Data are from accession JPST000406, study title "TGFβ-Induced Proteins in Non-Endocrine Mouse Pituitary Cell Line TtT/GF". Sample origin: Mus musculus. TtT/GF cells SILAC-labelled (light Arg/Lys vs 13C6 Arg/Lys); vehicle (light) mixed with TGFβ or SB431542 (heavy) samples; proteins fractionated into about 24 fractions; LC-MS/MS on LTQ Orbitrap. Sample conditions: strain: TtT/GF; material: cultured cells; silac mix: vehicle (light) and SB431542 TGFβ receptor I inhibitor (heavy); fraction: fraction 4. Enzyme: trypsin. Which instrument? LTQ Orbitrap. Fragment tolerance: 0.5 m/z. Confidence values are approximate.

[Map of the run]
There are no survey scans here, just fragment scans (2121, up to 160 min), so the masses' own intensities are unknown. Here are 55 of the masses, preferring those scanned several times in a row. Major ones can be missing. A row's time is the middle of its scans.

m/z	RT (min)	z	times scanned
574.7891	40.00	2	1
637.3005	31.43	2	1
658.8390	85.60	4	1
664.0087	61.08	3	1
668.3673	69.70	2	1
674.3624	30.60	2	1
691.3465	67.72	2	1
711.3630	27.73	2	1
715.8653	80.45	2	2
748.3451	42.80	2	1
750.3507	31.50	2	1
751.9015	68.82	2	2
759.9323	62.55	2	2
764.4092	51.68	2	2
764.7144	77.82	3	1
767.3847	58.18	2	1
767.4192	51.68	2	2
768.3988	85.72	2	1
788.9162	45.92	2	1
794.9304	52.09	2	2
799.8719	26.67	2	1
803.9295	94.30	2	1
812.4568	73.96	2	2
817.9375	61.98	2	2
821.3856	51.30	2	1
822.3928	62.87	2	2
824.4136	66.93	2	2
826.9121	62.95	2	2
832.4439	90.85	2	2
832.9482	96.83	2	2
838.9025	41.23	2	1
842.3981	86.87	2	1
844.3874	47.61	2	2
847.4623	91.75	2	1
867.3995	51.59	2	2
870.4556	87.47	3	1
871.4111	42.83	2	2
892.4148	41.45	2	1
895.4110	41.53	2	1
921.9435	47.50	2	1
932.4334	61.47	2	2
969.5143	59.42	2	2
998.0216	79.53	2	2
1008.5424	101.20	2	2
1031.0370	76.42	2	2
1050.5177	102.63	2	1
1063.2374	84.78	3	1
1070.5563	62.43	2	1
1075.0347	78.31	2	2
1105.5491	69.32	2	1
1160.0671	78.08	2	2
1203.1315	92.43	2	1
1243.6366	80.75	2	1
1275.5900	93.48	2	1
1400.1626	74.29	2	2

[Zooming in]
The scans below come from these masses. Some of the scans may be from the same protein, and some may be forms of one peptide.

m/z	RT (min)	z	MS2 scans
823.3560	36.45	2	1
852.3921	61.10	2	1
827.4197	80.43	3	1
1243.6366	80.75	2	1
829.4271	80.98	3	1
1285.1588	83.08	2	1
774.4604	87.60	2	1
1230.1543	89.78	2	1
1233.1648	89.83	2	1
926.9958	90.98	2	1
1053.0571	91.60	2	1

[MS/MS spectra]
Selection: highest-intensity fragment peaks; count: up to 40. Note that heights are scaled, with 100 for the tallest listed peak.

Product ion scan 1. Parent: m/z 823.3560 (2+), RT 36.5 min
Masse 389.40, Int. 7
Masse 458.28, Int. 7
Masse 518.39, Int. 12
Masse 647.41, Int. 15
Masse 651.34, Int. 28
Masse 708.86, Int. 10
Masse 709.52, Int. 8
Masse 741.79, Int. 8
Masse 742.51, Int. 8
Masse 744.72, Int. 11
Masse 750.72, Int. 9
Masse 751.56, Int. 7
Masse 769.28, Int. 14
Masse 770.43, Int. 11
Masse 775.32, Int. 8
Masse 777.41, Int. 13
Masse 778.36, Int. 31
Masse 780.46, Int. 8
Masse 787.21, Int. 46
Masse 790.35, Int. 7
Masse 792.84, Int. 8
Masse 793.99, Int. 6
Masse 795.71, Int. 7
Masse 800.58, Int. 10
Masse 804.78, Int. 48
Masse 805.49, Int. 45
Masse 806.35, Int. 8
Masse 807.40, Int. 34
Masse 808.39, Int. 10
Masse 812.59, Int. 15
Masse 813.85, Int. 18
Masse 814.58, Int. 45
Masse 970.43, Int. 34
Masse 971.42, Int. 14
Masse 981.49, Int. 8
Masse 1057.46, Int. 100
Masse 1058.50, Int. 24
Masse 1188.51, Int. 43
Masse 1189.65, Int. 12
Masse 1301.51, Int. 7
Annotation: 389.40 y(3) +HAR(+6), 518.39 y(4) +E, 647.41 y(5) +E, 807.40 y(6) +C(cam), 970.43 y(7) +Y, 1057.46 y(8) +S, 1188.51 y(9) +M, 1301.51 y(10) +L, 651.34 y(10)^2, 708.86 y(11)^2 +D, 458.28 b(5), 790.35 y(6)-NH3, 981.49 b(9)-H2O, 814.58 parent-H2O^2, 808.39 y(6)+i, 971.42 y(7)+i, 1058.50 y(8)+i, 1189.65 y(9)+i
Call: ASADLMSYC(cam)EEHAR(+6)
Assignment confidence: very strong, 99%
Source protein: Guanine nucleotide-binding protein G(I)/G(S)/G(O) subunit gamma-12 (Gng12, Q9DAS9)

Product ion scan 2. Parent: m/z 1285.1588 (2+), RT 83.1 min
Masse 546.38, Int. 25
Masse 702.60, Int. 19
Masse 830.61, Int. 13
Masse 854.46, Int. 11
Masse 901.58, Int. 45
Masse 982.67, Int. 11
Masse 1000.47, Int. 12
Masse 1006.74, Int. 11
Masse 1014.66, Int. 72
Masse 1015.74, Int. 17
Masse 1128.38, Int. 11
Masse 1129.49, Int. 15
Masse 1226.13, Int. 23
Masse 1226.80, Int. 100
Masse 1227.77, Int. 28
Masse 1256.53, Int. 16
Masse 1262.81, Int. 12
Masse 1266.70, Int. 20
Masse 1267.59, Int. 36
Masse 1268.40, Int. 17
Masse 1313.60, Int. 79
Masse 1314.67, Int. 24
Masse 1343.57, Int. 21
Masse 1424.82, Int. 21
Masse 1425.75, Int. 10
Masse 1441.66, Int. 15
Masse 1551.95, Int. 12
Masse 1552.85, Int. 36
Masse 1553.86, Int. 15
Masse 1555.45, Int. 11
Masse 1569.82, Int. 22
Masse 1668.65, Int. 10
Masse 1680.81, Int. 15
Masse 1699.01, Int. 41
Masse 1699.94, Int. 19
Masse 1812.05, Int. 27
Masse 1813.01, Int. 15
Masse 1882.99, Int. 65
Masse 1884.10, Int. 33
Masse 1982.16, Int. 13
Annotation: 546.38 y(4), 702.60 y(6) +GV, 830.61 y(7) +Q, 901.58 y(8) +A, 1014.66 y(9) +I, 1129.49 y(10) +D, 1226.80 y(11) +P, 1313.60 y(12) +S, 1441.66 y(13) +Q, 1569.82 y(14) +Q, 1699.01 y(15) +E, 1812.05 y(16) +L, 1882.99 y(17) +A, 1982.16 y(18) +V, 1000.47 b(9), 1256.53 b(11) +QQ, 1343.57 b(12) +S, 1668.65 b(15) +PDI, 1424.82 y(13)-NH3, 1551.95 y(14)-H2O, 1552.85 y(14)-NH3, 1680.81 y(15)-H2O, 854.46 b(8)-NH3, 982.67 b(9)-H2O, 1015.74 y(9)+i, 1227.77 y(11)+i, 1314.67 y(12)+i, 1425.75 y(13)-NH3+i, 1553.86 y(14)-NH3+i, 1699.94 y(15)+i, 1813.01 y(16)+i, 1884.10 y(17)+i
Call: TC(cam)NVLVALEQQSPDIAQGVHLDR(+6)
Assignment confidence: very strong, 99%
Source protein: S-adenosylmethionine synthase isoform type-2 (Mat2a, Q3THS6)

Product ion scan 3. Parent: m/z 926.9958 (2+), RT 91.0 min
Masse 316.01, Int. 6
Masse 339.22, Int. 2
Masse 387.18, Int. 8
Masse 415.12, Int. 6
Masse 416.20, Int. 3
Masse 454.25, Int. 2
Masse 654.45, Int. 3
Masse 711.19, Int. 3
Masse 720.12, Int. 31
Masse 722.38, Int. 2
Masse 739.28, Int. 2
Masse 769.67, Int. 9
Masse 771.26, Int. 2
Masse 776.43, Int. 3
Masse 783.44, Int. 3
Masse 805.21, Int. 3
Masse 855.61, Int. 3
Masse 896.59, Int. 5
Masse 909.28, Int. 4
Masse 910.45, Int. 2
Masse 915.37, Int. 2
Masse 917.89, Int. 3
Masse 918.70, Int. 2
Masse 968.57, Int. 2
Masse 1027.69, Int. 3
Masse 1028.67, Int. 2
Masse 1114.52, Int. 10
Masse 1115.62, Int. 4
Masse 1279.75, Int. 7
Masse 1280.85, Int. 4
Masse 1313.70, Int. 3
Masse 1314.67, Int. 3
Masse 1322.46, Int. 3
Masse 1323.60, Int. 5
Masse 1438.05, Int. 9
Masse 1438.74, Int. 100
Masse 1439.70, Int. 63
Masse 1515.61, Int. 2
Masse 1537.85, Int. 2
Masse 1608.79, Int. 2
Annotation: 339.22 y(3) +SVK(+6), 454.25 y(4) +D, 654.45 y(6) +TV, 783.44 y(7) +E, 896.59 y(8) +L, 1027.69 y(9) +M, 1114.52 y(10) +S, 1438.74 y(13) +PNL, 720.12 y(13)^2, 1537.85 y(14) +V, 769.67 y(14)^2, 1608.79 y(15) +A, 805.21 y(15)^2, 316.01 b(3) +LMA, 415.12 b(4) +V, 739.28 b(7) +PNL, 1323.60 y(12)-H2O, 722.38 b(7)-NH3, 387.18 a(4), 1028.67 y(9)+i, 1115.62 y(10)+i, 1439.70 y(13)+i
Call: LMAVPNLSMLETVDSVK(+6)
Assignment confidence: very strong, 99%
Source protein: Pyridoxal phosphate homeostasis protein (Plpbp, Q9Z2Y8)

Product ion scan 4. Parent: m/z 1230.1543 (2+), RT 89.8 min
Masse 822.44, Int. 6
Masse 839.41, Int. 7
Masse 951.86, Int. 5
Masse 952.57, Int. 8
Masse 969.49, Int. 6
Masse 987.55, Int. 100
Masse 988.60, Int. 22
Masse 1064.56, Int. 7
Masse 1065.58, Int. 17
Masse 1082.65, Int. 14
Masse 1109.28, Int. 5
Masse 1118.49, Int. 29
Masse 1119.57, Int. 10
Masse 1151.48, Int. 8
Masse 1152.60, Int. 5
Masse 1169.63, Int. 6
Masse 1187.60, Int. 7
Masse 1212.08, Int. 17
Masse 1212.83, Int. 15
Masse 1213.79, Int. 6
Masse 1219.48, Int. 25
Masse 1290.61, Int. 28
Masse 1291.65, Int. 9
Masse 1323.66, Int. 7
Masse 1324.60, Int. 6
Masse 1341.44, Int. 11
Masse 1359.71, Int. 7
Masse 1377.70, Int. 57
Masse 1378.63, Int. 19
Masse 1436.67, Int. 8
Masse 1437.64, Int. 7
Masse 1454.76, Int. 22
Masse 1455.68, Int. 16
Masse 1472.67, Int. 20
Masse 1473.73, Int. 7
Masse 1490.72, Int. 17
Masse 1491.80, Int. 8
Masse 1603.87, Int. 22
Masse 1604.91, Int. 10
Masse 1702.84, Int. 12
Annotation: 987.55 y(9), 1118.49 y(10) +M, 1219.48 y(11) +T, 1290.61 y(12) +A, 1377.70 y(13) +S, 1490.72 y(14) +L, 1603.87 y(15) +L, 1702.84 y(16) +V, 1082.65 b(10), 1169.63 b(11) +S, 1341.44 b(13) +AT, 1472.67 b(14) +M, 1359.71 y(13)-H2O, 839.41 b(8)-NH3, 952.57 b(9)-NH3, 1064.56 b(10)-H2O, 1065.58 b(10)-NH3, 1151.48 b(11)-H2O, 1323.66 b(13)-H2O, 1454.76 b(14)-H2O, 988.60 y(9)+i, 1119.57 y(10)+i, 1291.65 y(12)+i, 1378.63 y(13)+i, 1491.80 y(14)+i, 1604.91 y(15)+i
Call: LNSNTQVVLLSATMPSDVLEVTK
Assignment confidence: strong, 90%
Source protein: Eukaryotic initiation factor 4A-I (Eif4a1, P60843)

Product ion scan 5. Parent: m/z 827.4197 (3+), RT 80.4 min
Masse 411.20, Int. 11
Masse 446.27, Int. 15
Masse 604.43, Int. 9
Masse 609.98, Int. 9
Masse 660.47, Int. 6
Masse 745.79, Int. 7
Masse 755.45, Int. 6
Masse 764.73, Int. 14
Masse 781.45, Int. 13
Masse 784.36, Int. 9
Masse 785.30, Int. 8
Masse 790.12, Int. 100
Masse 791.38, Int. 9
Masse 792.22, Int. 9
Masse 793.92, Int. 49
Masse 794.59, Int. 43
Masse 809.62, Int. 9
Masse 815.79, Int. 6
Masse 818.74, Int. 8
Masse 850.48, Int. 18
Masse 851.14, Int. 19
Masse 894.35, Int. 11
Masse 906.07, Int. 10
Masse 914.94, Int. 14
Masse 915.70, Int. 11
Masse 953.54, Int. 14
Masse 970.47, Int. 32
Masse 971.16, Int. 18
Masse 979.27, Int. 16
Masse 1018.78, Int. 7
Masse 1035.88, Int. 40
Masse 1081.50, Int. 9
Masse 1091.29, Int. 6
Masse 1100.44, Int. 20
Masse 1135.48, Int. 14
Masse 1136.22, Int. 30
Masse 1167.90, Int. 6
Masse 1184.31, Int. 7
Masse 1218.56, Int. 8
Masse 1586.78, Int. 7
Annotation: 446.27 y(4), 604.43 y(6) +SA, 953.54 y(8) +YW, 1081.50 y(9) +Q, 1218.56 y(10) +H, 609.98 y(10)^2, 660.47 y(11)^2 +T, 745.79 y(13)^2 +GL, 1586.78 y(14) +P, 793.92 y(14)^2, 850.48 y(15)^2 +L, 914.94 y(16)^2 +E, 979.27 y(17)^2 +Q, 1035.88 y(18)^2 +L, 1100.44 y(19)^2 +E, 1135.48 y(20)^2 +A, 1184.31 y(21)^2 +P, 790.12 y(21)^3, 411.20 b(4), 781.45 b(7) +LQE, 894.35 b(8) +L, 764.73 b(14)^2, 1167.90 b(21)^2, 906.07 y(16)-H2O^2, 755.45 b(14)-H2O^2, 970.47 y(17)-H2O^2 or y(17)-NH3^2
Call: LPAELQELPGLTHQYWSAPSDK
Assignment confidence: very strong, 99%
Source protein: DNA repair nuclease/redox regulator APEX1 (Apex1, P28352)

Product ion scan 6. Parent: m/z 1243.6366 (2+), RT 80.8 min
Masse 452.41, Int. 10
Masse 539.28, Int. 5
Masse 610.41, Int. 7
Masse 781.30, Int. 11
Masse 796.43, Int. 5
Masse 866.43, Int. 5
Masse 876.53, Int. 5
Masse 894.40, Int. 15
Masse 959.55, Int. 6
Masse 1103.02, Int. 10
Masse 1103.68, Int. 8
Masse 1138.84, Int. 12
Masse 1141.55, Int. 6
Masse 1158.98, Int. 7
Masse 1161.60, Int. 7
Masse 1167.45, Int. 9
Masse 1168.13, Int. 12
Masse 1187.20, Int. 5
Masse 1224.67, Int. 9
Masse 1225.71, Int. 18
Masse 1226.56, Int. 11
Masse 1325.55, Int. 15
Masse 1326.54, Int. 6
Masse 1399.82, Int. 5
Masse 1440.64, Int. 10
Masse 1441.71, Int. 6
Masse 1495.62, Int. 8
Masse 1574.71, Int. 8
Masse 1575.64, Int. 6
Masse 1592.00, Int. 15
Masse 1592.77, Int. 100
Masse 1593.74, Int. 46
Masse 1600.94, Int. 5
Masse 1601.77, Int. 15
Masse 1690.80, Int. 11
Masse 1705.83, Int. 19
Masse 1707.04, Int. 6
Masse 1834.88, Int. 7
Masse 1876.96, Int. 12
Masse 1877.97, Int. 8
Against scan 5, the neutral mass is about 6.02 Da heavier. Recurring here: scan 5's b(7), b(8) and b(21)^2. Moved by the same mass, divided by the ion's charge: scan 5's y(6) to 610.41, y(8) to 959.55, y(10) to 1224.67, y(14) to 1592.77, y(19)^2 to 1103.02.
Annotation: 610.41 y(6), 796.43 y(7) +W, 959.55 y(8) +Y, 1224.67 y(10) +HQ, 1325.55 y(11) +T, 1495.62 y(13) +GL, 1592.77 y(14) +P, 1705.83 y(15) +L, 1834.88 y(16) +E, 1103.02 y(19)^2 +ELQ, 1138.84 y(20)^2 +A, 1187.20 y(21)^2 +P, 781.30 b(7), 894.40 b(8) +L, 1161.60 b(11) +PGL, 1399.82 b(13) +TH, 1690.80 b(15) +QY, 1876.96 b(16) +W, 1167.45 b(21)^2, 1574.71 y(14)-H2O, 876.53 b(8)-H2O, 866.43 a(8), 1326.54 y(11)+i, 1593.74 y(14)+i, 1877.97 b(16)+i
Call: LPAELQELPGLTHQYWSAPSDK(+6)
Assignment confidence: very strong, 99%
Source protein: DNA repair nuclease/redox regulator APEX1 (Apex1, P28352)

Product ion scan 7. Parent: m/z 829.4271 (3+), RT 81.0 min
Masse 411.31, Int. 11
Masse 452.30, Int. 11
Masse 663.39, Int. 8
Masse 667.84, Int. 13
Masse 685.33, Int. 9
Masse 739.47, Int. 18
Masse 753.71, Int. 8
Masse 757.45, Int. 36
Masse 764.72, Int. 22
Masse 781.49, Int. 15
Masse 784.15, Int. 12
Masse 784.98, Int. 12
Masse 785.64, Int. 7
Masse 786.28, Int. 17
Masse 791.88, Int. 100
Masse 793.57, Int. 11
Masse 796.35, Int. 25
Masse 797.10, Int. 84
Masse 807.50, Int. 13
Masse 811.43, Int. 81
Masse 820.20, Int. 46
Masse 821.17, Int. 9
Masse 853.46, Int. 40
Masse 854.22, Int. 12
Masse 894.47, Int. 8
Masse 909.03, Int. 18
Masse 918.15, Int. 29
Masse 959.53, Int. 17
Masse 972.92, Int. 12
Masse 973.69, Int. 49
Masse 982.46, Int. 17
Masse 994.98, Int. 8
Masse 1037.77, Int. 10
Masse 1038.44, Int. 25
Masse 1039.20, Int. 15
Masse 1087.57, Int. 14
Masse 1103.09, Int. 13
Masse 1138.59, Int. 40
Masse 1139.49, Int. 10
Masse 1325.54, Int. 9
Same neutral mass as scan 6, at another charge and at about the same time. The peaks in common include that scan's b(7), b(8), y(7), y(8), y(11), y(19)^2 and y(20)^2.
Annotation: 452.30 y(4), 796.35 y(7) +WSA, 959.53 y(8) +Y, 1087.57 y(9) +Q, 1325.54 y(11) +TH, 663.39 y(11)^2, 797.10 y(14)^2 +PGL, 853.46 y(15)^2 +L, 918.15 y(16)^2 +E, 1038.44 y(18)^2 +LQ, 1103.09 y(19)^2 +E, 1138.59 y(20)^2 +A, 791.88 y(21)^3 +P, 411.31 b(4), 781.49 b(7) +LQE, 894.47 b(8) +L, 764.72 b(14)^2, 739.47 y(13)-H2O^2, 909.03 y(16)-H2O^2, 982.46 b(17)^2 or y(17)^2
Call: LPAELQELPGLTHQYWSAPSDK(+6)
Assignment confidence: very strong, 99%
Source protein: DNA repair nuclease/redox regulator APEX1 (Apex1, P28352)

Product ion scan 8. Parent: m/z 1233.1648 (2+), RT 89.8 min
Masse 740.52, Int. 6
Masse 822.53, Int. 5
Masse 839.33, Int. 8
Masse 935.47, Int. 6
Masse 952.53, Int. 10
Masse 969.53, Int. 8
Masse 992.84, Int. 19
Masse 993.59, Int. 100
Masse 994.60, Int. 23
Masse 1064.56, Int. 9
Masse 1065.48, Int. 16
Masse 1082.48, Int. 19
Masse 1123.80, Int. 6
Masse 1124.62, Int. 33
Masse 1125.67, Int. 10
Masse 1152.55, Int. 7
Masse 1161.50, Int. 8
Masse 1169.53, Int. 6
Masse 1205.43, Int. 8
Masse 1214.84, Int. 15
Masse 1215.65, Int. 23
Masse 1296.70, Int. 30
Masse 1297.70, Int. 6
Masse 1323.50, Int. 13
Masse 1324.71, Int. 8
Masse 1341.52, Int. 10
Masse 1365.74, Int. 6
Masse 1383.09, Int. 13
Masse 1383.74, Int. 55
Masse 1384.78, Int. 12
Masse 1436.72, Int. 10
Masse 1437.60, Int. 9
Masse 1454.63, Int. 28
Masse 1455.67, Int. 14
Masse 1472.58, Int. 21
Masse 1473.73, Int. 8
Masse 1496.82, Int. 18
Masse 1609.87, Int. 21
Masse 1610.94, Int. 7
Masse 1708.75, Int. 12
Compared with scan 4, this peptide measures about 6.02 Da heavier. Shared peaks include scan 4's b(10) and b(11). Moved by the same mass: that scan's y(9) to 993.59, y(10) to 1124.62, y(12) to 1296.70, y(13) to 1383.74, y(14) to 1496.82.
Annotation: 993.59 y(9), 1124.62 y(10) +M, 1296.70 y(12) +AT, 1383.74 y(13) +S, 1496.82 y(14) +L, 1609.87 y(15) +L, 969.53 b(9), 1082.48 b(10) +L, 1169.53 b(11) +S, 1365.74 y(13)-H2O, 839.33 b(8)-NH3, 952.53 b(9)-NH3, 1064.56 b(10)-H2O, 1065.48 b(10)-NH3, 1152.55 b(11)-NH3, 994.60 y(9)+i, 1125.67 y(10)+i, 1297.70 y(12)+i, 1384.78 y(13)+i, 1610.94 y(15)+i
Call: LNSNTQVVLLSATMPSDVLEVTK(+6)
Assignment confidence: strong, 90%
Source protein: Eukaryotic initiation factor 4A-I (Eif4a1, P60843)

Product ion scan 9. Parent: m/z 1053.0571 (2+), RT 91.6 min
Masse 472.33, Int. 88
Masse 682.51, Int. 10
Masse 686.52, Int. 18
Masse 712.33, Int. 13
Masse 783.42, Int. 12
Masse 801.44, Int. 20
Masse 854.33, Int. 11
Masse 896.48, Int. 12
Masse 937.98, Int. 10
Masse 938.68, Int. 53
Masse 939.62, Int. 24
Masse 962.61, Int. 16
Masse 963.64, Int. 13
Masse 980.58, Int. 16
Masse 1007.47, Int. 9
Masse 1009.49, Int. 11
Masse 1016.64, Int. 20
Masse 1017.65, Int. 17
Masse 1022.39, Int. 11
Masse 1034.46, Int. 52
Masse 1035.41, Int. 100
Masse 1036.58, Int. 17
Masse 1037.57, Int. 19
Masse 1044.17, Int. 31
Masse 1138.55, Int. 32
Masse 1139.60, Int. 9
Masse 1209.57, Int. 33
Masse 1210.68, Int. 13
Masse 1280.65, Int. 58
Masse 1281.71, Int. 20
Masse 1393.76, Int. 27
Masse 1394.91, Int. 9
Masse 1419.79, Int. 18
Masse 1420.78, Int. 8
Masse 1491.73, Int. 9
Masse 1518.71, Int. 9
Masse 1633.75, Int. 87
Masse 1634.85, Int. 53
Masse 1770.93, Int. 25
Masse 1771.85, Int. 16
Annotation: 472.33 y(4), 686.52 y(6) +VD, 801.44 y(7) +D, 938.68 y(8) +H, 1037.57 y(9) +V, 1138.55 y(10) +T, 1209.57 y(11) +A, 1280.65 y(12) +A, 1393.76 y(13) +I, 712.33 b(7), 896.48 b(9) +IA, 1419.79 b(14), 1518.71 b(15) +V, 1633.75 b(16) +D, 1770.93 b(17) +H, 783.42 y(7)-H2O, 1044.17 parent-H2O^2, 939.62 y(8)+i, 1139.60 y(10)+i, 1210.68 y(11)+i, 1281.71 y(12)+i, 1394.91 y(13)+i, 1420.78 b(14)+i, 1634.85 b(16)+i, 1771.85 b(17)+i
Call: IDEVAALIAATVHDVDHPGR(+6)
Assignment confidence: weak, 50%
Other contenders: LDEVAALIAATVHDVDHPGR(+6) (weak, 50%)
The I/L forms fit the peaks equally well.
Source protein: High affinity cAMP-specific and IBMX-insensitive 3',5'-cyclic phosphodiesterase 8A (Pde8a, O88502) (or a close relative)

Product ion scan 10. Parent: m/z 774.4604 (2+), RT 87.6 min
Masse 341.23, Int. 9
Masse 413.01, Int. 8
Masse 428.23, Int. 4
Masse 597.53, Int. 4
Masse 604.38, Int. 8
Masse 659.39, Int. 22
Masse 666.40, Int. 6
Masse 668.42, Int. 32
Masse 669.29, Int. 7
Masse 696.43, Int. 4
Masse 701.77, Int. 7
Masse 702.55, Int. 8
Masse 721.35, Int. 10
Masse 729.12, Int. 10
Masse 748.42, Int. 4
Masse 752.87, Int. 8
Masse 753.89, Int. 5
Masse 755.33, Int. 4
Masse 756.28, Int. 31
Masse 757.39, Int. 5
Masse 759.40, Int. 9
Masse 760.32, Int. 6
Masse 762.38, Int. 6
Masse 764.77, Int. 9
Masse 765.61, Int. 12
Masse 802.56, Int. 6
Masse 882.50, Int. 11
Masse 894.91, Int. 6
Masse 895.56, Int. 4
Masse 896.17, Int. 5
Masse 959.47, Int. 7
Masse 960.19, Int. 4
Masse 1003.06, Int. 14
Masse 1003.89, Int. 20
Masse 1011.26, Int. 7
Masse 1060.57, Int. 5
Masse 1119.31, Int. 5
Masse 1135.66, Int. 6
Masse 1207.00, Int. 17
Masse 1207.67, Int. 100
Annotation: 597.53 y(5), 696.43 y(6) +V, 882.50 y(8) +GE, 1207.67 y(11) +PVE, 604.38 y(11)^2, 668.42 y(12)^2 +Q, 341.23 b(3) +VLQ, 666.40 b(6) +PVE, 1135.66 b(11), 659.39 y(12)-H2O^2, 765.61 parent-H2O^2
Call: VLQPVEGEVAILFK(+6)
Assignment confidence: very strong, 99%
Source protein: CD166 antigen (Alcam, Q61490)

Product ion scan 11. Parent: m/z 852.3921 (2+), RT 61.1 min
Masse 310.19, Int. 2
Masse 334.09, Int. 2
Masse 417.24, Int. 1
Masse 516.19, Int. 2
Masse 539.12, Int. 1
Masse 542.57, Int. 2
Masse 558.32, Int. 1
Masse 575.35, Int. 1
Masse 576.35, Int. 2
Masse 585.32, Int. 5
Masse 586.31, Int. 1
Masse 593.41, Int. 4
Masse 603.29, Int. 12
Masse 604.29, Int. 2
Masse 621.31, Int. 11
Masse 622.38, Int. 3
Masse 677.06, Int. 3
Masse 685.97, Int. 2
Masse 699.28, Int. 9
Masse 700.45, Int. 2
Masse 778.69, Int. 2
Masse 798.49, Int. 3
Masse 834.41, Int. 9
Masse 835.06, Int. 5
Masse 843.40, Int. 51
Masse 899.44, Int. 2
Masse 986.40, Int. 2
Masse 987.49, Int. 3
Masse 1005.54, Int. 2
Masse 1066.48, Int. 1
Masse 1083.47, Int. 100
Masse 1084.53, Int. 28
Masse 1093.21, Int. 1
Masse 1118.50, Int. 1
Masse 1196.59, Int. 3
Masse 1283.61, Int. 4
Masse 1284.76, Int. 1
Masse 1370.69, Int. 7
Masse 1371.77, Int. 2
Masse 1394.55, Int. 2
Annotation: 310.19 y(2) +ER(+6), 699.28 y(5) +C(cam)ND, 798.49 y(6) +V, 899.44 y(7) +T, 986.40 y(8) +S, 1083.47 y(9) +P, 1196.59 y(10) +L, 1283.61 y(11) +S, 1370.69 y(12) +S, 685.97 y(12)^2, 334.09 b(2) +FW, 621.31 b(5) +SSL, 1005.54 b(9), 677.06 y(12)-H2O^2, 603.29 b(5)-H2O, 987.49 b(9)-H2O, 593.41 a(5), 843.40 parent-H2O^2, 622.38 b(5)+i, 1084.53 y(9)+i, 1284.76 y(11)+i, 1371.77 y(12)+i
Call: FWSSLPSTVC(cam)NDER(+6)
Assignment confidence: very strong, 99%
Source protein: Glypican-4 (Gpc4, P51655)

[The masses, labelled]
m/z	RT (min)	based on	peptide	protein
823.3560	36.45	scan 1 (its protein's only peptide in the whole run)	ASADLMSYC(cam)EEHAR(+6)	Gng12 (rests on one peptide)
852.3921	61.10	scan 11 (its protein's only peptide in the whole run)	FWSSLPSTVC(cam)NDER(+6)	Gpc4 (rests on one peptide)
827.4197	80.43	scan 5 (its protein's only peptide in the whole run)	LPAELQELPGLTHQYWSAPSDK	Apex1 (rests on one peptide)
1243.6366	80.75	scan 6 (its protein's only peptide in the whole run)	LPAELQELPGLTHQYWSAPSDK(+6)	Apex1 (rests on one peptide)
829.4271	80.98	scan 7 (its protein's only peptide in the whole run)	LPAELQELPGLTHQYWSAPSDK(+6)	Apex1 (rests on one peptide)
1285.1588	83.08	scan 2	TC(cam)NVLVALEQQSPDIAQGVHLDR(+6)	Mat2a
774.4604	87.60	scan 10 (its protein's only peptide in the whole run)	VLQPVEGEVAILFK(+6)	Alcam (rests on one peptide)
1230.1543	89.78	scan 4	LNSNTQVVLLSATMPSDVLEVTK	Eif4a1
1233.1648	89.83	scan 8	LNSNTQVVLLSATMPSDVLEVTK(+6)	Eif4a1
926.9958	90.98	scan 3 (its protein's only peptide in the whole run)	LMAVPNLSMLETVDSVK(+6)	Plpbp (rests on one peptide)
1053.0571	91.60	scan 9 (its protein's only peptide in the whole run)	IDEVAALIAATVHDVDHPGR(+6) (I or L uncertain)	Pde8a (or a close relative) (rests on one peptide)